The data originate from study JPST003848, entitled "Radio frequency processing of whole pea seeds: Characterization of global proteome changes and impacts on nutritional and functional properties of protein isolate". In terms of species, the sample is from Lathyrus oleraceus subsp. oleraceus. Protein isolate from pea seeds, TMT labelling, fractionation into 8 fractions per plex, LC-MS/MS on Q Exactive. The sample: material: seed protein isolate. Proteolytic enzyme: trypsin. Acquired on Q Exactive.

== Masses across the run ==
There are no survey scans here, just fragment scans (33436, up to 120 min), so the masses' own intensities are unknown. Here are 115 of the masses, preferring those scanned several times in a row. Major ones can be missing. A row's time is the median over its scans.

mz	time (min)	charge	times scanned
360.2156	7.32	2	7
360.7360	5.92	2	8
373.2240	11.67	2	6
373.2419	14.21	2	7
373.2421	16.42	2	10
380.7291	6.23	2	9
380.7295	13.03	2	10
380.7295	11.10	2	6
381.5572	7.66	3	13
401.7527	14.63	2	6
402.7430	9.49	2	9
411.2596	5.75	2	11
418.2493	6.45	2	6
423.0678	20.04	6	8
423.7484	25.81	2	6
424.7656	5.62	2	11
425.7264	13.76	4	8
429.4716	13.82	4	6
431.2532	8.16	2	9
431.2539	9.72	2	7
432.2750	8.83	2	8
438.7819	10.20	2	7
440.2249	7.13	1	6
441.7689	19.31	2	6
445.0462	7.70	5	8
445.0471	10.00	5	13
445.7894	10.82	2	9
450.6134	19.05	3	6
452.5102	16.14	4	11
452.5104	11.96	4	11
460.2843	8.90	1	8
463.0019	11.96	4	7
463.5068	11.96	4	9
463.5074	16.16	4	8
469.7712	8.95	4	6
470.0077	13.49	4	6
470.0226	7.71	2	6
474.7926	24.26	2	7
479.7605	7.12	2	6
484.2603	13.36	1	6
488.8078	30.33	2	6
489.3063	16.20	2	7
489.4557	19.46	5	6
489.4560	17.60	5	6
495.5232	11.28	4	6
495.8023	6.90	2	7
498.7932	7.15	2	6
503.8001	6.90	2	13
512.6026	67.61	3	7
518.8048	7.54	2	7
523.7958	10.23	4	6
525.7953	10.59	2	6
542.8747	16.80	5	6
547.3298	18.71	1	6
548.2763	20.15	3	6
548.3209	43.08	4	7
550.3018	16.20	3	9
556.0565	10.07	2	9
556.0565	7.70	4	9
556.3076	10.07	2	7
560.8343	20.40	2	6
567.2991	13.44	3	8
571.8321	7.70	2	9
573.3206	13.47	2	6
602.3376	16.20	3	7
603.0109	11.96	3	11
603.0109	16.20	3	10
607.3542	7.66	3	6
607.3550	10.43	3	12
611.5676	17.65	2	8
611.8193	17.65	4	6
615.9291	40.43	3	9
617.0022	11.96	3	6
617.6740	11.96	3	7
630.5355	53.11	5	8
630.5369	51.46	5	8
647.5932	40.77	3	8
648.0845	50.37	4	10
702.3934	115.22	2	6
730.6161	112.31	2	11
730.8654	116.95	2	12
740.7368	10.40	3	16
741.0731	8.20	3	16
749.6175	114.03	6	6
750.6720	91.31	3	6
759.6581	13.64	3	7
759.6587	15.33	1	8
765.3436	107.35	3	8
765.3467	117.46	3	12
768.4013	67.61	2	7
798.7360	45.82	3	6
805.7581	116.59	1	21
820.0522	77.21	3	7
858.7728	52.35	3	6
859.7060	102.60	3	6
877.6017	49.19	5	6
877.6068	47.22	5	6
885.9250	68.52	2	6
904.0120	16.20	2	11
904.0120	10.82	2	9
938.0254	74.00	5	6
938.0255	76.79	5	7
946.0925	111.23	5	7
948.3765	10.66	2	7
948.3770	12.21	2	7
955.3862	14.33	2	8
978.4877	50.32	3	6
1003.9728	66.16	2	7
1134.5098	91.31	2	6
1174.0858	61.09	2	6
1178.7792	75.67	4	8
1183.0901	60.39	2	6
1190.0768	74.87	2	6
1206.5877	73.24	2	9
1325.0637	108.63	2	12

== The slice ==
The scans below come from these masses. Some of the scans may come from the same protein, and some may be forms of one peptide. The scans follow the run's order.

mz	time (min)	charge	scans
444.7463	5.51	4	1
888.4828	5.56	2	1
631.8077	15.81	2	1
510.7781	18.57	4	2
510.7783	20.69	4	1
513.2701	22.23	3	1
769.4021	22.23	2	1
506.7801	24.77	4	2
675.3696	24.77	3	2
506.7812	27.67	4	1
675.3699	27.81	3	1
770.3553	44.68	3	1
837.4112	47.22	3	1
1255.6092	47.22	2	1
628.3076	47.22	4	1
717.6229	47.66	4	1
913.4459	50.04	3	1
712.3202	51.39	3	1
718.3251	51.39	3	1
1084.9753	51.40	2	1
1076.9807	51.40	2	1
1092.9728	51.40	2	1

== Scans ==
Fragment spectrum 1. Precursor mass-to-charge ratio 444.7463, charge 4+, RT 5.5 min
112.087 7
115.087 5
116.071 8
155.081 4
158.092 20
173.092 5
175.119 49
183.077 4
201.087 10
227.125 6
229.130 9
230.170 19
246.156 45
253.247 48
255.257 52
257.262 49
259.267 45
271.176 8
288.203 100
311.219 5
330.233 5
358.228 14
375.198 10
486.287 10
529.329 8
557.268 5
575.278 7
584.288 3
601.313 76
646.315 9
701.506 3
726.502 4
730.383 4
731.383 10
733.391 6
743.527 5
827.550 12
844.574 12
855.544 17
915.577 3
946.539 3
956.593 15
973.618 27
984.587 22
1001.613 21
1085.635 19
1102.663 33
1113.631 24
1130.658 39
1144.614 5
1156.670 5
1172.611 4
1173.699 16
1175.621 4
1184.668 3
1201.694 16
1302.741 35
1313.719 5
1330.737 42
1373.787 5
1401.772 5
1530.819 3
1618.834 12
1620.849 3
Candidates, best first:
1. [TMT6plex]-K[TMT6plex]REEEAEAEAR, probability 99%
From: Cupin type-1 domain-containing protein (KIW84_024656, A0A9D5BCZ9)
Fragment ions:
| m/z | ion |
|---|---|
| 112.09 | immonium R-NH3 |
| 158.09 | y1-NH3 |
| 175.12 | y1 |
| 229.13 | y2-NH3 |
| 230.17 | tag ion |
| 246.16 | y2 |
| 375.20 | y3 |
| 557.27 | y5-H2O |
| 575.28 | y5 |
| 646.32 | y6 |
| 726.50 | b2-NH3 |
| 743.53 | b2 |
| 844.57 | a3 |
| 855.54 | b3-NH3 |
| 973.62 | a4 |
| 984.59 | b4-NH3 |
| 1001.61 | b4 |
| 1102.66 | a5 |
| 1113.63 | b5-NH3 |
| 1130.66 | b5 |
| 1173.70 | a6 |
| 1184.67 | b6-NH3 |
| 1201.69 | b6 |
| 1302.74 | a7 |
| 1313.72 | b7-NH3 |
| 1330.74 | b7 |
| 1373.79 | a8 |
| 1401.77 | b8 |
| 1530.82 | b9 |

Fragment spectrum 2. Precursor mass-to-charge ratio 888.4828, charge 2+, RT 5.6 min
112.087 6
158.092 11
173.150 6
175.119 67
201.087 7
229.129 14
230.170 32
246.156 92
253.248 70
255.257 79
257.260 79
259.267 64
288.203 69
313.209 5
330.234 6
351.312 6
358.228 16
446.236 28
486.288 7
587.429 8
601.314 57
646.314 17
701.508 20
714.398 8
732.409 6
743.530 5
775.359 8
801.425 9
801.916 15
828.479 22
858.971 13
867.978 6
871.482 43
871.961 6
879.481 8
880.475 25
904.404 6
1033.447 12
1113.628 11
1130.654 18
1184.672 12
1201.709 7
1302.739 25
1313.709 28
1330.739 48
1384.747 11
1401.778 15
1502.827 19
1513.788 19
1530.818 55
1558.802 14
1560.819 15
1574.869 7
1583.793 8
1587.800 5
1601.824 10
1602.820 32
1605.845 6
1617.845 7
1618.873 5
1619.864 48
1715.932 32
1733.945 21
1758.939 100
The same neutral mass as scan 1, in a different charge state and at about the same time. The peaks in common include scan 1's b5, b6, b7, b8, b9, y1, y2 and y6.
Candidates, best first:
1. [TMT6plex]-K[TMT6plex]REEEAEAEAR, probability 90%
From: Cupin type-1 domain-containing protein (KIW84_024656, A0A9D5BCZ9)
Fragment ions:
| m/z | ion |
|---|---|
| 112.09 | immonium R-NH3 |
| 158.09 | y1-NH3 |
| 175.12 | y1 |
| 229.13 | y2-NH3 |
| 230.17 | tag ion |
| 246.16 | y2 |
| 446.24 | y4 |
| 587.43 | b1 |
| 646.31 | y6 |
| 743.53 | b2 |
| 775.36 | y7 |
| 801.43 | b10^2+ |
| 879.48 | precursor-H2O^2+ |
| 904.40 | y8 |
| 1033.45 | y9 |
| 1113.63 | b5-NH3 |
| 1130.65 | b5 |
| 1184.67 | b6-NH3 |
| 1201.71 | b6 |
| 1302.74 | a7 |
| 1313.71 | b7-NH3 |
| 1330.74 | b7 |
| 1384.75 | b8-NH3 |
| 1401.78 | b8 |
| 1502.83 | a9 |
| 1513.79 | b9-NH3 |
| 1530.82 | b9 |

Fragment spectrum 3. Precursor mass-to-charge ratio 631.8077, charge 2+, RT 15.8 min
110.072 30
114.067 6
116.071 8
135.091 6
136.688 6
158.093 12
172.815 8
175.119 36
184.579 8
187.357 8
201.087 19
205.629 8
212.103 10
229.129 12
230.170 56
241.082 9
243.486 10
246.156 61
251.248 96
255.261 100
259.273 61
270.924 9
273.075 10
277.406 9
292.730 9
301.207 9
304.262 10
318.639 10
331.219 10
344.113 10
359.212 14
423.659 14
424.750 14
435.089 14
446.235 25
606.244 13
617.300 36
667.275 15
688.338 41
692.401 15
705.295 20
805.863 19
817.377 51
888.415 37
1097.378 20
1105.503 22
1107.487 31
Relative to scan 2, the neutral mass is about 513.35 Da lighter. Shared peaks include scan 2's y1, y2 and y4. Moved by the same mass: that scan's b5 to 617.30 (b3 here), b7 to 817.38 (b5 here), b8 to 888.42 (b6 here).
Candidates, best first:
1. [TMT6plex]-EEEAEAEAR, probability 99%
From: Cupin type-1 domain-containing protein (KIW84_024656, A0A9D5BCZ9)
Fragment ions:
| m/z | ion |
|---|---|
| 158.09 | y1-NH3 |
| 175.12 | y1 |
| 229.13 | y2-NH3 |
| 230.17 | tag ion |
| 246.16 | y2 |
| 331.22 | a1 |
| 359.21 | b1 |
| 446.24 | y4 |
| 617.30 | b3 |
| 688.34 | b4 |
| 817.38 | b5 |
| 888.42 | b6 |

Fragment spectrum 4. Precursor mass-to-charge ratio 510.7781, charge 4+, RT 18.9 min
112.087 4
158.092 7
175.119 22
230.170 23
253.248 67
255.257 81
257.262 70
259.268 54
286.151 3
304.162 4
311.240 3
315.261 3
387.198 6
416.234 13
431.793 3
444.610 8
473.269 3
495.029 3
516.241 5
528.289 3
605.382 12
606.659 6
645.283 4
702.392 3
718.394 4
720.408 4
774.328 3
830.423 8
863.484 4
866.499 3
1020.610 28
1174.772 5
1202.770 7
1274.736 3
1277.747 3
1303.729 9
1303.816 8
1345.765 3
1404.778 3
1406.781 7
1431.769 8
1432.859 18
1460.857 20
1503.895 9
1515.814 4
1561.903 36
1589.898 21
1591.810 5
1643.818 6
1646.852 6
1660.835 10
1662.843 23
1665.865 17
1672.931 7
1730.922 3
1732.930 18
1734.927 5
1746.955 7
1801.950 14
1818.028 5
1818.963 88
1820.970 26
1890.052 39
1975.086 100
Candidates, best first:
1. [TMT6plex]-EK[TMT6plex]K[TMT6plex]EEEEM[Oxidation]ER, probability 90%
From: Cupin type-1 domain-containing protein (KIW84_024656, A0A9D5BCZ9)
Fragment ions:
| m/z | ion |
|---|---|
| 112.09 | immonium R-NH3 |
| 158.09 | y1-NH3 |
| 175.12 | y1 |
| 230.17 | tag ion |
| 286.15 | y2-H2O |
| 304.16 | y2 |
| 387.20 | y3-CH4SO |
| 444.61 | b5^3+ |
| 516.24 | y4-CH4SO |
| 645.28 | y5-CH4SO |
| 774.33 | y6-CH4SO |
| 1174.77 | a4 |
| 1202.77 | b4 |
| 1432.86 | a6 |
| 1460.86 | b6 |
| 1561.90 | a7 |
| 1589.90 | b7 |
| 1672.93 | b8-CH4SO |

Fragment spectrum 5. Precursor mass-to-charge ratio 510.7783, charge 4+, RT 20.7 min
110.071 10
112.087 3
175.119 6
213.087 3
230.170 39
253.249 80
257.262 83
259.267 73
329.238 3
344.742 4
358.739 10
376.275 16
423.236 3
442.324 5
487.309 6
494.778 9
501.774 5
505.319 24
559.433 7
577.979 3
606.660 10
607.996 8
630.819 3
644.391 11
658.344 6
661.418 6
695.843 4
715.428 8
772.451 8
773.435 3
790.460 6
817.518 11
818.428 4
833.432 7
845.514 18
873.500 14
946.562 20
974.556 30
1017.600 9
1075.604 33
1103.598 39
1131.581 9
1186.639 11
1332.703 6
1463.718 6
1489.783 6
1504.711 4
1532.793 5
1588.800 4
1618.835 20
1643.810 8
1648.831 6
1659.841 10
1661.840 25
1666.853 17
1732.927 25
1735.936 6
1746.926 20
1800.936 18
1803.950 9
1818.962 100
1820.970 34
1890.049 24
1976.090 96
Candidates, best first:
1. [TMT6plex]-K[TMT6plex]EEEEM[Oxidation]EREK[TMT6plex], probability 99%
From: Cupin type-1 domain-containing protein (KIW84_024656, A0A9D5BCZ9)
Fragment ions:
| m/z | ion |
|---|---|
| 112.09 | immonium R-NH3 |
| 230.17 | tag ion |
| 358.74 | b2^2+ |
| 376.28 | y1 |
| 487.31 | y2-H2O |
| 494.78 | precursor-CH4SO^4+ |
| 505.32 | y2 |
| 559.43 | a1 |
| 644.39 | y3-NH3 |
| 661.42 | y3 |
| 772.45 | y4-H2O |
| 773.44 | y4-NH3 |
| 790.46 | y4 |
| 817.52 | a3 |
| 845.51 | b3 |
| 873.50 | y5-CH4SO |
| 946.56 | a4 |
| 974.56 | b4 |
| 1075.60 | a5 |
| 1103.60 | b5 |
| 1131.58 | y7-CH4SO |
| 1186.64 | b6-CH4SO |

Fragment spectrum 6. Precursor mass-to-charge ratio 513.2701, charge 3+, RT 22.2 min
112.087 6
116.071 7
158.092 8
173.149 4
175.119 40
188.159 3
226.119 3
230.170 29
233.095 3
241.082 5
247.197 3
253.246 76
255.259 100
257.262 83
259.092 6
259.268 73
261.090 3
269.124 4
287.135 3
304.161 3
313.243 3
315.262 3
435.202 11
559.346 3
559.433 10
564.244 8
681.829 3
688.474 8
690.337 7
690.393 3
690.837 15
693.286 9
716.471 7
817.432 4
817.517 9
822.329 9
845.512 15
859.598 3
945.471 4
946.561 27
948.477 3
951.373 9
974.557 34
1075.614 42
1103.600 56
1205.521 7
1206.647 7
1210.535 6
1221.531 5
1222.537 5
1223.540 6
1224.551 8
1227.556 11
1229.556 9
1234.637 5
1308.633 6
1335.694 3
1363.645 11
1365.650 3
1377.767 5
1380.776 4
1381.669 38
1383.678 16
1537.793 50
Against scan 5, the neutral mass is about 502.30 Da lighter. The peaks in common include scan 5's b3, b4 and b5.
Candidates, best first:
1. [TMT6plex]-K[TMT6plex]EEEEMER, probability 99%
From: Cupin type-1 domain-containing protein (KIW84_024656, A0A9D5BCZ9)
Fragment ions:
| m/z | ion |
|---|---|
| 112.09 | immonium R-NH3 |
| 158.09 | y1-NH3 |
| 175.12 | y1 |
| 230.17 | tag ion |
| 287.14 | y2-NH3 |
| 304.16 | y2 |
| 435.20 | y3 |
| 559.43 | a1 |
| 564.24 | y4 |
| 688.47 | a2 |
| 693.29 | y5 |
| 716.47 | b2 |
| 817.52 | a3 |
| 822.33 | y6 |
| 845.51 | b3 |
| 946.56 | a4 |
| 951.37 | y7 |
| 974.56 | b4 |
| 1103.60 | b5 |
| 1206.65 | a6 |
| 1234.64 | b6 |
| 1537.79 | precursor |

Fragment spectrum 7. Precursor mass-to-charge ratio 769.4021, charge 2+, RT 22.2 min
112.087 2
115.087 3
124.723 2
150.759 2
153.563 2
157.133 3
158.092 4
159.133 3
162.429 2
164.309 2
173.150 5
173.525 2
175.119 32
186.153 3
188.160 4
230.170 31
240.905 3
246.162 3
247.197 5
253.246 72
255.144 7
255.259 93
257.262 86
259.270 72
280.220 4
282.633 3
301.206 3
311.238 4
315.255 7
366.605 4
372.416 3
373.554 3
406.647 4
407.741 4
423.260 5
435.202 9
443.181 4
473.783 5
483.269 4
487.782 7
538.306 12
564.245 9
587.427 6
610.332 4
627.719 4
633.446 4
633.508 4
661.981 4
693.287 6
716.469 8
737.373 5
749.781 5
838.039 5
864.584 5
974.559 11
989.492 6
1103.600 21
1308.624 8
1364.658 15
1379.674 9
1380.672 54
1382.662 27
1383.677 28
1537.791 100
Same neutral mass as scan 6, at another charge and at about the same time. Shared peaks include scan 6's b2, b4, b5, y1, y3, y4 and y5.
Candidates, best first:
1. [TMT6plex]-K[TMT6plex]EEEEMER, probability 90%
From: Cupin type-1 domain-containing protein (KIW84_024656, A0A9D5BCZ9)
Fragment ions:
| m/z | ion |
|---|---|
| 112.09 | immonium R-NH3 |
| 158.09 | y1-NH3 |
| 175.12 | y1 |
| 230.17 | tag ion |
| 435.20 | y3 |
| 487.78 | b4^2+ |
| 564.25 | y4 |
| 587.43 | b1 |
| 693.29 | y5 |
| 716.47 | b2 |
| 974.56 | b4 |
| 1103.60 | b5 |
| 1537.79 | precursor |

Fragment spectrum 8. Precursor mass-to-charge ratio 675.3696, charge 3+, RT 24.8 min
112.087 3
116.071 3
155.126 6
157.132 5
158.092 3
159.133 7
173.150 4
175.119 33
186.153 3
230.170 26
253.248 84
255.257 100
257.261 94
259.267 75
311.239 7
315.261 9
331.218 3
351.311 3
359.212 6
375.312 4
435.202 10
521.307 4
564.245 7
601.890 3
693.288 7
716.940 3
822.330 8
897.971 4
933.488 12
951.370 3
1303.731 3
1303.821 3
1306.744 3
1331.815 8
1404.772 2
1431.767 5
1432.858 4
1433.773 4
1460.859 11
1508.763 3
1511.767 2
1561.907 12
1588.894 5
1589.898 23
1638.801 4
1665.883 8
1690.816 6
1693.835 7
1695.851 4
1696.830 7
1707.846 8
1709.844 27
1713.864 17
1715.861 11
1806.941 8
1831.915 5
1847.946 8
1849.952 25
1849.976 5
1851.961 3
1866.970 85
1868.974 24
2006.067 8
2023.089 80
Compared with scan 4, this peptide measures about 16.00 Da lighter. Shared peaks include scan 4's b6, b7 and y1.
Candidates, best first:
1. [TMT6plex]-EK[TMT6plex]K[TMT6plex]EEEEMER, probability 90%
From: Cupin type-1 domain-containing protein (KIW84_024656, A0A9D5BCZ9)
Fragment ions:
| m/z | ion |
|---|---|
| 112.09 | immonium R-NH3 |
| 158.09 | y1-NH3 |
| 175.12 | y1 |
| 230.17 | tag ion |
| 331.22 | a1 |
| 359.21 | b1 |
| 435.20 | y3 |
| 564.25 | y4 |
| 601.89 | b4^2+ |
| 693.29 | y5 |
| 822.33 | y6 |
| 951.37 | y7 |
| 1303.82 | a5 |
| 1331.82 | b5 |
| 1432.86 | a6 |
| 1460.86 | b6 |
| 1561.91 | a7 |
| 1589.90 | b7 |
| 1665.88 | y9 |
| 1849.98 | b9 |

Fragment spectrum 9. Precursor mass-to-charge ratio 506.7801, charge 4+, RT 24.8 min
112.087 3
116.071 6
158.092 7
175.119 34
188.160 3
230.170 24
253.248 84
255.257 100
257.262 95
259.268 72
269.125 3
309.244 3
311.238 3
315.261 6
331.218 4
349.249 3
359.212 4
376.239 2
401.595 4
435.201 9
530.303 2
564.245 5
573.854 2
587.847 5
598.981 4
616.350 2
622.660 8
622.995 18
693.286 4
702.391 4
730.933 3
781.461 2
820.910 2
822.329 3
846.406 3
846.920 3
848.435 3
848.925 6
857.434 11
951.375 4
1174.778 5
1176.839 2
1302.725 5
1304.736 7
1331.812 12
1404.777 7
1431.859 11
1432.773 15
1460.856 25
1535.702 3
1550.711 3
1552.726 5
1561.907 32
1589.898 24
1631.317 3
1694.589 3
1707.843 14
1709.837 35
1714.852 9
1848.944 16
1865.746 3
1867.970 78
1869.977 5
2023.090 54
Same neutral mass as scan 8, in a different charge state and at about the same time. Recurring here: that scan's b6, b7, y1, y3, y4, y5, y6 and y7.
Candidates, best first:
1. [TMT6plex]-EK[TMT6plex]K[TMT6plex]EEEEMER, probability 90%
From: Cupin type-1 domain-containing protein (KIW84_024656, A0A9D5BCZ9)
Fragment ions:
| m/z | ion |
|---|---|
| 112.09 | immonium R-NH3 |
| 158.09 | y1-NH3 |
| 175.12 | y1 |
| 230.17 | tag ion |
| 331.22 | a1 |
| 359.21 | b1 |
| 401.60 | b4^3+ |
| 435.20 | y3 |
| 564.25 | y4 |
| 693.29 | y5 |
| 730.93 | b6^2+ |
| 822.33 | y6 |
| 951.38 | y7 |
| 1331.81 | b5 |
| 1460.86 | b6 |
| 1561.91 | a7 |
| 1589.90 | b7 |

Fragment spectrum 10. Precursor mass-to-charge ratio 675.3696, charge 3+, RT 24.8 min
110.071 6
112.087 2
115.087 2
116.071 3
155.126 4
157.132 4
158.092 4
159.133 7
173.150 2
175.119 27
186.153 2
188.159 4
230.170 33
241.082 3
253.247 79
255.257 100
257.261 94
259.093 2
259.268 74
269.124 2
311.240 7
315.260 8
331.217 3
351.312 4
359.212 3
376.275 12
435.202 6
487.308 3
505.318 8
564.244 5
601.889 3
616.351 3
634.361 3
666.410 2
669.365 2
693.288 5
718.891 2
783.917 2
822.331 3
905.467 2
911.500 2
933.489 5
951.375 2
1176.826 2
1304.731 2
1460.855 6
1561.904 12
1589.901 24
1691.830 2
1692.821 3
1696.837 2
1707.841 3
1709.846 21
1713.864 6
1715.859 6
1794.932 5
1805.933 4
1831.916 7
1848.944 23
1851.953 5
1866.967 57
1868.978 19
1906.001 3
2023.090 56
Same precursor as scan 8 and at about the same time. Shared peaks include scan 8's b6, b7, y1, y3, y4, y5, y6 and y7.
Candidates, best first:
1. [TMT6plex]-EK[TMT6plex]K[TMT6plex]EEEEMER, probability 90%
From: Cupin type-1 domain-containing protein (KIW84_024656, A0A9D5BCZ9)
Fragment ions:
| m/z | ion |
|---|---|
| 112.09 | immonium R-NH3 |
| 158.09 | y1-NH3 |
| 175.12 | y1 |
| 230.17 | tag ion |
| 331.22 | a1 |
| 359.21 | b1 |
| 435.20 | y3 |
| 564.24 | y4 |
| 601.89 | b4^2+ |
| 666.41 | b5^2+ |
| 669.37 | precursor-H2O^3+ |
| 693.29 | y5 |
| 822.33 | y6 |
| 951.38 | y7 |
| 1460.86 | b6 |
| 1561.90 | a7 |
| 1589.90 | b7 |

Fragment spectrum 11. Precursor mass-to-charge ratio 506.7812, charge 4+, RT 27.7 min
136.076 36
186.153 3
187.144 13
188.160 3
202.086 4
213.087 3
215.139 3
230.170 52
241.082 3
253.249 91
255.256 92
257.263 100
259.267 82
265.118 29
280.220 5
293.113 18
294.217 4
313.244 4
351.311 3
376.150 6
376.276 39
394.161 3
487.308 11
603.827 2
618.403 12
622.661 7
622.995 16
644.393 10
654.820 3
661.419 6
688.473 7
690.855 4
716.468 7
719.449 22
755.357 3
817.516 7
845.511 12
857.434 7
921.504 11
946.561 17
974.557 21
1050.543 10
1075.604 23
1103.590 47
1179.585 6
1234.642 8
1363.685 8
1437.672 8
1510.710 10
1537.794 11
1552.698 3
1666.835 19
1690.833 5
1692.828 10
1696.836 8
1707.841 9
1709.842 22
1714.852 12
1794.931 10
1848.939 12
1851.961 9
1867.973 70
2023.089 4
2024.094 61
Compared with scan 5, the neutral mass is about 15.99 Da lighter. Recurring here: scan 5's b3, b4, b5, y1 and y3.
Candidates, best first:
1. [TMT6plex]-K[TMT6plex]EEEEMEREK[TMT6plex], probability 99%
From: Cupin type-1 domain-containing protein (KIW84_024656, A0A9D5BCZ9)
Fragment ions:
| m/z | ion |
|---|---|
| 230.17 | tag ion |
| 294.22 | b1^2+ |
| 376.28 | y1 |
| 487.31 | y2-H2O |
| 644.39 | y3-NH3 |
| 654.82 | y8^2+ |
| 661.42 | y3 |
| 688.47 | a2 |
| 716.47 | b2 |
| 817.52 | a3 |
| 845.51 | b3 |
| 921.50 | y5 |
| 946.56 | a4 |
| 974.56 | b4 |
| 1050.54 | y6 |
| 1075.60 | a5 |
| 1103.59 | b5 |
| 1179.59 | y7 |
| 1234.64 | b6 |
| 1363.69 | b7 |
| 1437.67 | y9 |
| 2024.09 | precursor |

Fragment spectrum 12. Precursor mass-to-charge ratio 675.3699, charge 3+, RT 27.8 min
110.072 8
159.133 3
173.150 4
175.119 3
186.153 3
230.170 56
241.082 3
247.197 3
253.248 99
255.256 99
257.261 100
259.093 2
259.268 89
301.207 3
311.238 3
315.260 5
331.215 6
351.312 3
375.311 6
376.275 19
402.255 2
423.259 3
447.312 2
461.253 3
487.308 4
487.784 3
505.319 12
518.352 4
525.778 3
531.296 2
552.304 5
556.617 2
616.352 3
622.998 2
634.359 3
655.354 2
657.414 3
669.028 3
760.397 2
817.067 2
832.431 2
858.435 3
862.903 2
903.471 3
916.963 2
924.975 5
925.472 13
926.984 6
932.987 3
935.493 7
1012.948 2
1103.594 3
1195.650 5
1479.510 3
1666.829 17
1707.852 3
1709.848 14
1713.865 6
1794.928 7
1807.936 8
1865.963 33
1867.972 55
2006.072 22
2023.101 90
Against scan 5, the neutral mass is about 16.00 Da lighter. Shared peaks include scan 5's b5, y1 and y2.
Candidates, best first:
1. [TMT6plex]-K[TMT6plex]EEEEMEREK[TMT6plex], probability 90%
From: Cupin type-1 domain-containing protein (KIW84_024656, A0A9D5BCZ9)
Fragment ions:
| m/z | ion |
|---|---|
| 230.17 | tag ion |
| 331.22 | y3^2+ |
| 376.28 | y1 |
| 423.26 | b3^2+ |
| 461.25 | y5^2+ |
| 487.31 | y2-H2O |
| 487.78 | b4^2+ |
| 505.32 | y2 |
| 525.78 | y6^2+ |
| 552.30 | b5^2+ |
| 760.40 | b8^2+ |
| 1103.59 | b5 |

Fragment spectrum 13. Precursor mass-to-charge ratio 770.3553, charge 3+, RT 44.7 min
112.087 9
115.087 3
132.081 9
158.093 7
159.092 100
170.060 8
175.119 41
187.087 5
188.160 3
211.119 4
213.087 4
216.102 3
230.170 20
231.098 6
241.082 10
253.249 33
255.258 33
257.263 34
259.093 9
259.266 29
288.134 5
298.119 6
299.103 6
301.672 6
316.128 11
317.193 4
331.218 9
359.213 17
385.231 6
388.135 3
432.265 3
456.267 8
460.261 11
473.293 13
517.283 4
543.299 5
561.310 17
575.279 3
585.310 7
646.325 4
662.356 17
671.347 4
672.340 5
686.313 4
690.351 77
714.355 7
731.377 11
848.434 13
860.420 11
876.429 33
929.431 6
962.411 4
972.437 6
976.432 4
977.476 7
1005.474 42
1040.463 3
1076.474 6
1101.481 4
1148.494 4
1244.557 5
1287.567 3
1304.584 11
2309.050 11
Candidates, best first:
1. [TMT6plex]-ETTEWEWEEEEEAARR, probability 99%
From: Cupin type-1 domain-containing protein (KIW84_024656, A0A9D5BCZ9)
Fragment ions:
| m/z | ion |
|---|---|
| 112.09 | immonium R-NH3 |
| 158.09 | y1-NH3 |
| 159.09 | immonium W |
| 175.12 | y1 |
| 213.09 | internal TE-H2O |
| 230.17 | tag ion |
| 231.10 | internal TE |
| 241.08 | internal EE-H2O |
| 259.09 | internal EE |
| 288.13 | internal EW-CO |
| 298.12 | internal EW-H2O |
| 301.67 | y5^2+ |
| 316.13 | internal EW |
| 331.22 | y2 |
| 359.21 | b1 |
| 385.23 | y3-NH3 |
| 388.14 | internal EEE |
| 432.27 | a2 |
| 456.27 | y4-NH3 |
| 460.26 | b2 |
| 473.29 | y4 |
| 543.30 | b3-H2O |
| 561.31 | b3 |
| 585.31 | y5-NH3 |
| 662.36 | a4 |
| 672.34 | b4-H2O |
| 690.35 | b4 |
| 714.36 | y6-NH3 |
| 731.38 | y6 |
| 848.43 | a5 |
| 860.42 | y7 |
| 876.43 | b5 |
| 972.44 | y8-NH3 |
| 977.48 | a6 |
| 1005.47 | b6 |
| 1101.48 | y9-NH3 |
| 1287.57 | y10-NH3 |
| 1304.58 | y10 |
| 2309.05 | precursor |

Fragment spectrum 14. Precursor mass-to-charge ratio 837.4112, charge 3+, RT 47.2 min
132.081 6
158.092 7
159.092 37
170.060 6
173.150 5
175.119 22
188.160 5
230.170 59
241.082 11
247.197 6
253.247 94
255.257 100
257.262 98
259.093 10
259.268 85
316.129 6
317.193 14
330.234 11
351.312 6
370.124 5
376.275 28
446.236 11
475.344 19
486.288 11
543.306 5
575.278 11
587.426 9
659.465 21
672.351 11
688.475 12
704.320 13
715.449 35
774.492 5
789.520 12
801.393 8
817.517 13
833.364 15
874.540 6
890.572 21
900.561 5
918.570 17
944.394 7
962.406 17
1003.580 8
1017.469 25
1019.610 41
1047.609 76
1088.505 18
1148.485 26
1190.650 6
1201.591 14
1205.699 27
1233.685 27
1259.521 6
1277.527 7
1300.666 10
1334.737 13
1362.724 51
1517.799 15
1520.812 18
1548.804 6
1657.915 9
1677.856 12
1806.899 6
Candidates, best first:
1. [TMT6plex]-K[TMT6plex]ETTEWEWEEEEEAAR, probability 99%
From: Cupin type-1 domain-containing protein (KIW84_024656, A0A9D5BCZ9)
Fragment ions:
| m/z | ion |
|---|---|
| 158.09 | y1-NH3 |
| 159.09 | immonium W |
| 175.12 | y1 |
| 230.17 | tag ion |
| 317.19 | y3 |
| 446.24 | y4 |
| 575.28 | y5 |
| 587.43 | b1 |
| 688.48 | a2 |
| 704.32 | y6 |
| 789.52 | a3 |
| 817.52 | b3 |
| 833.36 | y7 |
| 890.57 | a4 |
| 900.56 | b4-H2O |
| 918.57 | b4 |
| 944.39 | y8-H2O |
| 962.41 | y8 |
| 1019.61 | a5 |
| 1047.61 | b5 |
| 1088.51 | b13-H2O^2+ |
| 1148.49 | y9 |
| 1205.70 | a6 |
| 1233.69 | b6 |
| 1259.52 | y10-H2O |
| 1277.53 | y10 |
| 1334.74 | a7 |
| 1362.72 | b7 |
| 1520.81 | a8 |
| 1548.80 | b8 |
| 1677.86 | b9 |
| 1806.90 | b10 |

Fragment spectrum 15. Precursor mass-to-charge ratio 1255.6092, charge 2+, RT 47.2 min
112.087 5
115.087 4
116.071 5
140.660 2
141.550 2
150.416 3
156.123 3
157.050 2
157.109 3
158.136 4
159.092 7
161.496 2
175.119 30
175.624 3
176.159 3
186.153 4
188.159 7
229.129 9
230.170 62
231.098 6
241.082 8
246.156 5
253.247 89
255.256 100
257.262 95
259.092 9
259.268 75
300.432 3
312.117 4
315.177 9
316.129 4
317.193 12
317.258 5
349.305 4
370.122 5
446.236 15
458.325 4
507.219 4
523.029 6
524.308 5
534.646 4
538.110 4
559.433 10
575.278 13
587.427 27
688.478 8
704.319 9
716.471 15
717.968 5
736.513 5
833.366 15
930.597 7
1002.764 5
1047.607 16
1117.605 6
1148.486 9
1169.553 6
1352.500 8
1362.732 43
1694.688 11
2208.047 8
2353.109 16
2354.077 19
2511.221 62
The same neutral mass as scan 14, at another charge and at about the same time. Recurring here: that scan's b7, y1, y3, y4, y5, y6, y7 and y9.
Candidates, best first:
1. [TMT6plex]-K[TMT6plex]ETTEWEWEEEEEAAR, probability 99%
From: Cupin type-1 domain-containing protein (KIW84_024656, A0A9D5BCZ9)
Fragment ions:
| m/z | ion |
|---|---|
| 112.09 | immonium R-NH3 |
| 157.11 | y1-H2O |
| 159.09 | immonium W |
| 175.12 | y1 |
| 229.13 | y2-NH3 |
| 230.17 | tag ion |
| 246.16 | y2 |
| 317.19 | y3 |
| 446.24 | y4 |
| 559.43 | a1 |
| 575.28 | y5 |
| 587.43 | b1 |
| 688.48 | a2 |
| 704.32 | y6 |
| 716.47 | b2 |
| 833.37 | y7 |
| 1047.61 | b5 |
| 1148.49 | y9 |
| 1362.73 | b7 |

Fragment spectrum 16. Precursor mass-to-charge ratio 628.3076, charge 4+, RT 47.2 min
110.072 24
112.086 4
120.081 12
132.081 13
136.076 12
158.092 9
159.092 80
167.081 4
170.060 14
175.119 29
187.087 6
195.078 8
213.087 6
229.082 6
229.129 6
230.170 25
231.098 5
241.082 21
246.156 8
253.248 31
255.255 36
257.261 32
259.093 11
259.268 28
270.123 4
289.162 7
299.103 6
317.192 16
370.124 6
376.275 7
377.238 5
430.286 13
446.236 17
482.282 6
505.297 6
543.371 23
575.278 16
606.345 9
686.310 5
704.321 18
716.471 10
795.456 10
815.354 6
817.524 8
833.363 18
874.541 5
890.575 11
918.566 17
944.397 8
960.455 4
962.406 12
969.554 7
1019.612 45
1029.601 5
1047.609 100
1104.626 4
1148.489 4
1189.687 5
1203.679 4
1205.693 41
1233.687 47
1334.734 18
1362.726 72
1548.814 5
The same neutral mass as scan 15, in a different charge state and at about the same time. Recurring here: scan 15's y1, y2, y3, y4, y5, y6, y7 and y9.
Candidates, best first:
1. [TMT6plex]-K[TMT6plex]ETTEWEWEEEEEAAR, probability 99%
From: Cupin type-1 domain-containing protein (KIW84_024656, A0A9D5BCZ9)
Fragment ions:
| m/z | ion |
|---|---|
| 112.09 | immonium R-NH3 |
| 158.09 | y1-NH3 |
| 159.09 | immonium W |
| 175.12 | y1 |
| 213.09 | internal ET-H2O |
| 229.13 | y2-NH3 |
| 230.17 | tag ion |
| 231.10 | internal ET |
| 241.08 | internal EE-H2O |
| 246.16 | y2 |
| 259.09 | internal EE |
| 317.19 | y3 |
| 446.24 | y4 |
| 575.28 | y5 |
| 686.31 | y6-H2O |
| 704.32 | y6 |
| 716.47 | b2 |
| 815.35 | y7-H2O |
| 817.52 | b3 |
| 833.36 | y7 |
| 890.58 | a4 |
| 918.57 | b4 |
| 944.40 | y8-H2O |
| 962.41 | y8 |
| 1019.61 | a5 |
| 1029.60 | b5-H2O |
| 1047.61 | b5 |
| 1148.49 | y9 |
| 1205.69 | a6 |
| 1233.69 | b6 |
| 1334.73 | a7 |
| 1362.73 | b7 |
| 1548.81 | b8 |

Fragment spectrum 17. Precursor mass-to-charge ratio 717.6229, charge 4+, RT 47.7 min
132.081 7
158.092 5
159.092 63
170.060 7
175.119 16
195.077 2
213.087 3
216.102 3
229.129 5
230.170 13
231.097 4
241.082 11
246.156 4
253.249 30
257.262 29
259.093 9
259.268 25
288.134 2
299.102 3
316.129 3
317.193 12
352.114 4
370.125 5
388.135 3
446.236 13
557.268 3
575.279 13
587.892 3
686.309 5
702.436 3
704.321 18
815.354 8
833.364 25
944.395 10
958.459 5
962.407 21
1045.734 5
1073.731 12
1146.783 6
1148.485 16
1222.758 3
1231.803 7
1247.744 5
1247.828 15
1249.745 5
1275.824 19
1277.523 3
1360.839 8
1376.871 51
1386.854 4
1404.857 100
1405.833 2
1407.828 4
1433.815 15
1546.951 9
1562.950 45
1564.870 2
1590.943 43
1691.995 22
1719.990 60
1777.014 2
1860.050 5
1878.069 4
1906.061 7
Against scan 14, this peptide measures about 357.25 Da heavier. Recurring here: scan 14's y3, y4, y5, y6, y7, y8, y9 and y10. Moved by the same mass: that scan's b4 to 1275.82 (b5 here), b5 to 1404.86 (b6 here), b6 to 1590.94 (b7 here), b7 to 1719.99 (b8 here), b8 to 1906.06 (b9 here).
Candidates, best first:
1. [TMT6plex]-K[TMT6plex]K[TMT6plex]ETTEWEWEEEEEAAR, probability 99%
From: Cupin type-1 domain-containing protein (KIW84_024656, A0A9D5BCZ9)
Fragment ions:
| m/z | ion |
|---|---|
| 158.09 | y1-NH3 |
| 159.09 | immonium W |
| 175.12 | y1 |
| 213.09 | internal ET-H2O |
| 229.13 | y2-NH3 |
| 230.17 | tag ion |
| 231.10 | internal ET |
| 241.08 | internal EE-H2O |
| 246.16 | y2 |
| 259.09 | internal EE |
| 288.13 | internal EW-CO |
| 316.13 | internal EW |
| 317.19 | y3 |
| 370.13 | internal EEE-H2O |
| 388.14 | internal EEE |
| 446.24 | y4 |
| 557.27 | y5-H2O |
| 575.28 | y5 |
| 587.89 | b4^2+ |
| 686.31 | y6-H2O |
| 704.32 | y6 |
| 815.35 | y7-H2O |
| 833.36 | y7 |
| 944.40 | y8-H2O |
| 962.41 | y8 |
| 1045.73 | a3 |
| 1073.73 | b3 |
| 1148.49 | y9 |
| 1247.83 | a5 |
| 1275.82 | b5 |
| 1277.52 | y10 |
| 1376.87 | a6 |
| 1386.85 | b6-H2O |
| 1404.86 | b6 |
| 1562.95 | a7 |
| 1590.94 | b7 |
| 1692.00 | a8 |
| 1719.99 | b8 |
| 1878.07 | a9 |
| 1906.06 | b9 |

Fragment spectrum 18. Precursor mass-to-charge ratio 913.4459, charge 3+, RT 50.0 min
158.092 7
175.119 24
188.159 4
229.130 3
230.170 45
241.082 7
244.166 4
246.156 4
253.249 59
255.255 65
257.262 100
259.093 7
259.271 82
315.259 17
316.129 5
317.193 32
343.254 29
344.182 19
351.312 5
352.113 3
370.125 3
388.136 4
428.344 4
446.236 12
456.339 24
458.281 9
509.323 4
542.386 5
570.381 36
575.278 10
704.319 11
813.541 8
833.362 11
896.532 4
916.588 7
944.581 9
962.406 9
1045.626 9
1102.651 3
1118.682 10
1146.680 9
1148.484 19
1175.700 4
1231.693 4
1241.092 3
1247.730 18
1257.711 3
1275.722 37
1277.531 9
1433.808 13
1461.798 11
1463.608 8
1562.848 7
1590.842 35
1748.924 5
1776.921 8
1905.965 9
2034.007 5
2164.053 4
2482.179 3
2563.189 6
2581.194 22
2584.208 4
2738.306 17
Relative to scan 17, the neutral mass is about 129.15 Da lighter. Recurring here: that scan's y3, y4, y5, y6, y7, y8, y9 and y10. Shifted by that mass: scan 17's b3 to 944.58, b5 to 1146.68, b6 to 1275.72, b7 to 1461.80, b8 to 1590.84.
Candidates, best first:
1. [TMT6plex]-K[Succinyl]K[TMT6plex]ETTEWEWEEEEEAAR, probability 90%
From: Cupin type-1 domain-containing protein (KIW84_024656, A0A9D5BCZ9)
Fragment ions:
| m/z | ion |
|---|---|
| 158.09 | y1-NH3 |
| 175.12 | y1 |
| 229.13 | y2-NH3 |
| 230.17 | tag ion |
| 246.16 | y2 |
| 317.19 | y3 |
| 370.13 | internal EEE-H2O |
| 388.14 | internal EEE |
| 446.24 | y4 |
| 458.28 | b1 |
| 575.28 | y5 |
| 704.32 | y6 |
| 833.36 | y7 |
| 916.59 | a3 |
| 944.58 | b3 |
| 962.41 | y8 |
| 1045.63 | b4 |
| 1118.68 | a5 |
| 1146.68 | b5 |
| 1148.48 | y9 |
| 1247.73 | a6 |
| 1257.71 | b6-H2O |
| 1275.72 | b6 |
| 1277.53 | y10 |
| 1433.81 | a7 |
| 1461.80 | b7 |
| 1463.61 | y11 |
| 1562.85 | a8 |
| 1590.84 | b8 |
| 1748.92 | a9 |
| 1776.92 | b9 |
| 1905.97 | b10 |
| 2164.05 | b12 |
| 2738.31 | precursor |

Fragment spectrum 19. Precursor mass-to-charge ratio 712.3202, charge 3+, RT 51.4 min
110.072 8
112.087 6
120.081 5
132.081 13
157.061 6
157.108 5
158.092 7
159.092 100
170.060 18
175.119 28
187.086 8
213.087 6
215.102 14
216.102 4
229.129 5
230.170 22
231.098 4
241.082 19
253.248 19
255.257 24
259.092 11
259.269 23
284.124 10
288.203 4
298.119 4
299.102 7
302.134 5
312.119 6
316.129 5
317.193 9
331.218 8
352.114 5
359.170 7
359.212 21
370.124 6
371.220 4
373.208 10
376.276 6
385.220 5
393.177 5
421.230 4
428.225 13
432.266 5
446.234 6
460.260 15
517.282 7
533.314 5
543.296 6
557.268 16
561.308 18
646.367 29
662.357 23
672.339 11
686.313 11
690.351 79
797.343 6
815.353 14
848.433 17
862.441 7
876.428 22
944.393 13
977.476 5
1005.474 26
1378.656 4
Compared with scan 13, this peptide measures about 174.11 Da lighter. Shared peaks include scan 13's b1, b2, b3, b4, b5, b6 and y1. Shifted by that mass: that scan's y6 to 557.27 (y5 here), y7 to 686.31 (y6 here).
Candidates, best first:
1. [TMT6plex]-ETTEWEWEEEE[Dehydrated]EAAR, probability 60%
2. [TMT6plex]-ETTEWEWEEEEE[Dehydrated]AAR, probability 25%
3. [TMT6plex]-ETTEWEWEEE[Dehydrated]EEAAR, probability 5%
The site of the modification is ambiguous.
From: Cupin type-1 domain-containing protein (KIW84_024656, A0A9D5BCZ9)
Fragment ions under the best match:
| m/z | ion |
|---|---|
| 112.09 | immonium R-NH3 |
| 157.11 | y1-H2O |
| 158.09 | y1-NH3 |
| 159.09 | immonium W |
| 175.12 | y1 |
| 213.09 | internal EE[Dehydrated]-CO |
| 229.13 | y2-NH3 |
| 230.17 | tag ion |
| 231.10 | internal TE |
| 241.08 | internal EE[Dehydrated] |
| 259.09 | internal EE |
| 298.12 | internal EW-H2O |
| 312.12 | internal E[Dehydrated]EA |
| 316.13 | internal EW |
| 317.19 | y3 |
| 331.22 | a1 |
| 352.11 | internal EEE[Dehydrated]-H2O |
| 359.21 | b1 |
| 370.12 | internal EEE[Dehydrated] |
| 428.23 | y4-H2O |
| 432.27 | a2 |
| 446.23 | y4 |
| 460.26 | b2 |
| 533.31 | a3 |
| 543.30 | b3-H2O |
| 557.27 | y5 |
| 561.31 | b3 |
| 662.36 | a4 |
| 672.34 | b4-H2O |
| 686.31 | y6 |
| 690.35 | b4 |
| 797.34 | y7-H2O |
| 815.35 | y7 |
| 848.43 | a5 |
| 876.43 | b5 |
| 944.39 | y8 |
| 977.48 | a6 |
| 1005.47 | b6 |

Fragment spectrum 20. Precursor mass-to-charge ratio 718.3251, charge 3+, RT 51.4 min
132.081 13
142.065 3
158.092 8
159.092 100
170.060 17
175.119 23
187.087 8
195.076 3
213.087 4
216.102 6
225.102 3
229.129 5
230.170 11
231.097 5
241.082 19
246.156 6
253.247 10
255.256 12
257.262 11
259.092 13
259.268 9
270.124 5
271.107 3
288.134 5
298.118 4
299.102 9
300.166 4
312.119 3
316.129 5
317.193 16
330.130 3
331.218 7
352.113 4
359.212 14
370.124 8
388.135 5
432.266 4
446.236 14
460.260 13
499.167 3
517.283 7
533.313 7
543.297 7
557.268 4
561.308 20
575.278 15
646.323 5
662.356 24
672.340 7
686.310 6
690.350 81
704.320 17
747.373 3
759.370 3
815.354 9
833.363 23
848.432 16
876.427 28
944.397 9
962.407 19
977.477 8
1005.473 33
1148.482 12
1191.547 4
Against scan 13, this peptide measures about 156.09 Da lighter. Recurring here: that scan's b1, b2, b3, b4, b5, b6 and y1. Moved by the same mass: that scan's y6 to 575.28 (y5 here), y7 to 704.32 (y6 here), y10 to 1148.48 (y9 here).
Candidates, best first:
1. [TMT6plex]-ETTEWEWEEEEEAAR, probability 99%
From: Cupin type-1 domain-containing protein (KIW84_024656, A0A9D5BCZ9)
Fragment ions:
| m/z | ion |
|---|---|
| 158.09 | y1-NH3 |
| 159.09 | immonium W |
| 175.12 | y1 |
| 213.09 | internal TE-H2O |
| 229.13 | y2-NH3 |
| 230.17 | tag ion |
| 231.10 | internal TE |
| 241.08 | internal EE-H2O |
| 246.16 | y2 |
| 259.09 | internal EE |
| 288.13 | internal EW-CO |
| 298.12 | internal EW-H2O |
| 300.17 | y3-NH3 |
| 312.12 | internal EEA-H2O |
| 316.13 | internal EW |
| 317.19 | y3 |
| 330.13 | internal EEA |
| 331.22 | a1 |
| 359.21 | b1 |
| 370.12 | internal EEE-H2O |
| 388.14 | internal EEE |
| 432.27 | a2 |
| 446.24 | y4 |
| 460.26 | b2 |
| 533.31 | a3 |
| 543.30 | b3-H2O |
| 557.27 | y5-H2O |
| 561.31 | b3 |
| 575.28 | y5 |
| 662.36 | a4 |
| 672.34 | b4-H2O |
| 686.31 | y6-H2O |
| 690.35 | b4 |
| 704.32 | y6 |
| 815.35 | y7-H2O |
| 833.36 | y7 |
| 848.43 | a5 |
| 876.43 | b5 |
| 944.40 | y8-H2O |
| 962.41 | y8 |
| 977.48 | a6 |
| 1005.47 | b6 |
| 1148.48 | y9 |
| 1191.55 | b7 |

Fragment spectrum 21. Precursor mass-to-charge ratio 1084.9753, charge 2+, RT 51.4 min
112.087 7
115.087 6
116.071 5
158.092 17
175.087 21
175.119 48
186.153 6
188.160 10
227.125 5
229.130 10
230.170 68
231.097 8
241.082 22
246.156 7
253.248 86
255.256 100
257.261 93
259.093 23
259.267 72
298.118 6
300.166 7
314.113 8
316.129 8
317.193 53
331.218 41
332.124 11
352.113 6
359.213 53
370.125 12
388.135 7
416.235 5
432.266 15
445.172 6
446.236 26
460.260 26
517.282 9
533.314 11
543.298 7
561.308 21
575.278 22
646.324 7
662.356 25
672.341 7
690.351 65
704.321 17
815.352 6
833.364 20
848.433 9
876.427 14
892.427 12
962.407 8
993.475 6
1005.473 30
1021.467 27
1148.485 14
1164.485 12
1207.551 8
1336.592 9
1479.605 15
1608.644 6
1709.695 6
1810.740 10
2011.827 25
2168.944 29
Candidates, best first:
1. [TMT6plex]-ETTEWEW[Oxidation]EEEEEAAR, probability 35%
2. [TMT6plex]-ETTEW[Oxidation]EWEEEEEAAR, probability 35%
The site of the modification is ambiguous.
From: Cupin type-1 domain-containing protein (KIW84_024656, A0A9D5BCZ9), if the peptide is right
Fragment ions under the best match:
| m/z | ion |
|---|---|
| 112.09 | immonium R-NH3 |
| 158.09 | y1-NH3 |
| 175.12 | y1 |
| 229.13 | y2-NH3 |
| 230.17 | tag ion |
| 231.10 | internal TE |
| 241.08 | internal EE-H2O |
| 246.16 | y2 |
| 259.09 | internal EE |
| 298.12 | internal EW-H2O |
| 300.17 | y3-NH3 |
| 314.11 | internal EW[Oxidation]-H2O |
| 316.13 | internal EW |
| 317.19 | y3 |
| 331.22 | a1 |
| 332.12 | internal EW[Oxidation] |
| 359.21 | b1 |
| 370.13 | internal EEE-H2O |
| 388.14 | internal EEE |
| 432.27 | a2 |
| 445.17 | internal EWE |
| 446.24 | y4 |
| 460.26 | b2 |
| 533.31 | a3 |
| 543.30 | b3-H2O |
| 561.31 | b3 |
| 575.28 | y5 |
| 662.36 | a4 |
| 672.34 | b4-H2O |
| 690.35 | b4 |
| 704.32 | y6 |
| 815.35 | y7-H2O |
| 833.36 | y7 |
| 848.43 | a5 |
| 876.43 | b5 |
| 962.41 | y8 |
| 1005.47 | b6 |
| 1164.49 | y9 |
| 1207.55 | b7 |
| 1336.59 | b8 |
| 1479.61 | y11 |
| 1608.64 | y12 |
| 1709.70 | y13 |
| 1810.74 | y14 |
| 2168.94 | precursor |

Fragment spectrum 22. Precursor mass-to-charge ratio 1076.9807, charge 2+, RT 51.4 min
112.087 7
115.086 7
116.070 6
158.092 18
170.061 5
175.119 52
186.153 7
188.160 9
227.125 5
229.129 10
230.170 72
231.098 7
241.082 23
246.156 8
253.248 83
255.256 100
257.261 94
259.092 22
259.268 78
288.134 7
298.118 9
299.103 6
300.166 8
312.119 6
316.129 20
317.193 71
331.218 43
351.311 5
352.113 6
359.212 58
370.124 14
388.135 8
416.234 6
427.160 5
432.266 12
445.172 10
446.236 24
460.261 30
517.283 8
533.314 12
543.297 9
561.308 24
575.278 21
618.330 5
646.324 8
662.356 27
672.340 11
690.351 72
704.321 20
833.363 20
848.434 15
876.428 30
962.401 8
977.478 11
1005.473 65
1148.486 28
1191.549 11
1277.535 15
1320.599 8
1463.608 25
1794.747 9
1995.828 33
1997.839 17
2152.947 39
The same neutral mass as scan 20, in a different charge state and at about the same time. The peaks in common include that scan's y2, y3, y4, y5, y6, y7, y8 and y9.
Candidates, best first:
1. [TMT6plex]-ETTEWEWEEEEEAAR, probability 99%
From: Cupin type-1 domain-containing protein (KIW84_024656, A0A9D5BCZ9)
Fragment ions:
| m/z | ion |
|---|---|
| 112.09 | immonium R-NH3 |
| 158.09 | y1-NH3 |
| 175.12 | y1 |
| 229.13 | y2-NH3 |
| 230.17 | tag ion |
| 231.10 | internal TE |
| 241.08 | internal EE-H2O |
| 246.16 | y2 |
| 259.09 | internal EE |
| 288.13 | internal EW-CO |
| 298.12 | internal EW-H2O |
| 300.17 | y3-NH3 |
| 316.13 | internal EW |
| 317.19 | y3 |
| 331.22 | a1 |
| 359.21 | b1 |
| 370.12 | internal EEE-H2O |
| 388.14 | internal EEE |
| 427.16 | internal EWE-H2O |
| 432.27 | a2 |
| 445.17 | internal EWE |
| 446.24 | y4 |
| 460.26 | b2 |
| 533.31 | a3 |
| 543.30 | b3-H2O |
| 561.31 | b3 |
| 575.28 | y5 |
| 662.36 | a4 |
| 672.34 | b4-H2O |
| 690.35 | b4 |
| 704.32 | y6 |
| 833.36 | y7 |
| 848.43 | a5 |
| 876.43 | b5 |
| 962.40 | y8 |
| 977.48 | a6 |
| 1005.47 | b6 |
| 1148.49 | y9 |
| 1191.55 | b7 |
| 1277.54 | y10 |
| 1320.60 | b8 |
| 1463.61 | y11 |
| 1794.75 | y14 |
| 2152.95 | precursor |

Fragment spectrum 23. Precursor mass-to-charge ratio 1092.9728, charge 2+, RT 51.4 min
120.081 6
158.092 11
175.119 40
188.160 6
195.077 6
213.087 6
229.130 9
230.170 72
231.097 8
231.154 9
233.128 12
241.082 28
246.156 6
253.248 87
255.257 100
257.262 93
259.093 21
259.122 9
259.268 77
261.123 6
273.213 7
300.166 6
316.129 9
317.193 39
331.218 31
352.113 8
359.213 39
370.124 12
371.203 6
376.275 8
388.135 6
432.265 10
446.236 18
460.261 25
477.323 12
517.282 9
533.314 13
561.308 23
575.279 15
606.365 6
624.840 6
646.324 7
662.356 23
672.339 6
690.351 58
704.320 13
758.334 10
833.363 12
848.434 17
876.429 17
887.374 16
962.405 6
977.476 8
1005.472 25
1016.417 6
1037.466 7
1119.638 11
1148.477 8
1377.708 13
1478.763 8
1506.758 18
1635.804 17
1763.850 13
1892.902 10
Relative to scan 20, the neutral mass is about 31.98 Da heavier. The peaks in common include scan 20's y1, y2, y3, y4, y5, y6, y7 and y8.
Candidates, best first:
1. [TMT6plex]-ETTEWEW[Dioxidation]EEEEEAAR, probability 80%
From: Cupin type-1 domain-containing protein (KIW84_024656, A0A9D5BCZ9), if the peptide is right
Fragment ions:
| m/z | ion |
|---|---|
| 158.09 | y1-NH3 |
| 175.12 | y1 |
| 229.13 | y2-NH3 |
| 230.17 | tag ion |
| 246.16 | y2 |
| 300.17 | y3-NH3 |
| 317.19 | y3 |
| 331.22 | a1 |
| 359.21 | b1 |
| 370.12 | internal EEE-H2O |
| 388.14 | internal EEE |
| 432.27 | a2 |
| 446.24 | y4 |
| 460.26 | b2 |
| 533.31 | a3 |
| 561.31 | b3 |
| 575.28 | y5 |
| 662.36 | a4 |
| 672.34 | b4-H2O |
| 690.35 | b4 |
| 704.32 | y6 |
| 833.36 | y7 |
| 848.43 | a5 |
| 876.43 | b5 |
| 962.41 | y8 |
| 977.48 | a6 |
| 1005.47 | b6 |

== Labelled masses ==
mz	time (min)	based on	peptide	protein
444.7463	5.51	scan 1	[TMT6plex]-K[TMT6plex]REEEAEAEAR	Cupin type-1 domain-containing protein (A0A9D5BCZ9)
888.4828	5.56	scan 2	[TMT6plex]-K[TMT6plex]REEEAEAEAR	Cupin type-1 domain-containing protein (A0A9D5BCZ9)
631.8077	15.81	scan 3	[TMT6plex]-EEEAEAEAR	Cupin type-1 domain-containing protein (A0A9D5BCZ9)
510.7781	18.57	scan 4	[TMT6plex]-EK[TMT6plex]K[TMT6plex]EEEEM[Oxidation]ER	Cupin type-1 domain-containing protein (A0A9D5BCZ9)
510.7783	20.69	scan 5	[TMT6plex]-K[TMT6plex]EEEEM[Oxidation]EREK[TMT6plex]	Cupin type-1 domain-containing protein (A0A9D5BCZ9)
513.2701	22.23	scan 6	[TMT6plex]-K[TMT6plex]EEEEMER	Cupin type-1 domain-containing protein (A0A9D5BCZ9)
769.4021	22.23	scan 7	[TMT6plex]-K[TMT6plex]EEEEMER	Cupin type-1 domain-containing protein (A0A9D5BCZ9)
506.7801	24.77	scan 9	[TMT6plex]-EK[TMT6plex]K[TMT6plex]EEEEMER	Cupin type-1 domain-containing protein (A0A9D5BCZ9)
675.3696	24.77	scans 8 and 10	[TMT6plex]-EK[TMT6plex]K[TMT6plex]EEEEMER	Cupin type-1 domain-containing protein (A0A9D5BCZ9)
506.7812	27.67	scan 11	[TMT6plex]-K[TMT6plex]EEEEMEREK[TMT6plex]	Cupin type-1 domain-containing protein (A0A9D5BCZ9)
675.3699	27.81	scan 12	[TMT6plex]-K[TMT6plex]EEEEMEREK[TMT6plex]	Cupin type-1 domain-containing protein (A0A9D5BCZ9)
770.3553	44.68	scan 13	[TMT6plex]-ETTEWEWEEEEEAARR	Cupin type-1 domain-containing protein (A0A9D5BCZ9)
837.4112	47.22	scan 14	[TMT6plex]-K[TMT6plex]ETTEWEWEEEEEAAR	Cupin type-1 domain-containing protein (A0A9D5BCZ9)
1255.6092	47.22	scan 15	[TMT6plex]-K[TMT6plex]ETTEWEWEEEEEAAR	Cupin type-1 domain-containing protein (A0A9D5BCZ9)
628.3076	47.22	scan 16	[TMT6plex]-K[TMT6plex]ETTEWEWEEEEEAAR	Cupin type-1 domain-containing protein (A0A9D5BCZ9)
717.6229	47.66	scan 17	[TMT6plex]-K[TMT6plex]K[TMT6plex]ETTEWEWEEEEEAAR	Cupin type-1 domain-containing protein (A0A9D5BCZ9)
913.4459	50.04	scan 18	[TMT6plex]-K[Succinyl]K[TMT6plex]ETTEWEWEEEEEAAR	Cupin type-1 domain-containing protein (A0A9D5BCZ9)
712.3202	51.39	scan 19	[TMT6plex]-ETTEWEWEEEE[Dehydrated]EAAR (site uncertain)	Cupin type-1 domain-containing protein (A0A9D5BCZ9)
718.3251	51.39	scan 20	[TMT6plex]-ETTEWEWEEEEEAAR	Cupin type-1 domain-containing protein (A0A9D5BCZ9)
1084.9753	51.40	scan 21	[TMT6plex]-ETTEWEW[Oxidation]EEEEEAAR (only a guess)	Cupin type-1 domain-containing protein (A0A9D5BCZ9), if the peptide is right
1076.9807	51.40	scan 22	[TMT6plex]-ETTEWEWEEEEEAAR	Cupin type-1 domain-containing protein (A0A9D5BCZ9)
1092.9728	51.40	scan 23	[TMT6plex]-ETTEWEW[Dioxidation]EEEEEAAR (uncertain)	Cupin type-1 domain-containing protein (A0A9D5BCZ9), if the peptide is right

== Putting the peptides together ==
- Scans 1, 2, 3, 4, 5, 6, 7, 8, 9, 10, 11, 12, 13, 14, 15, 16, 17, 18, 19, 20 and 22: 9 peptides of Cupin type-1 domain-containing protein (KIW84_024656, A0A9D5BCZ9). These scans cover residues 696-706, 727-738 and 776-793 of its 822 residues. Scans 21 and 23 may belong here too.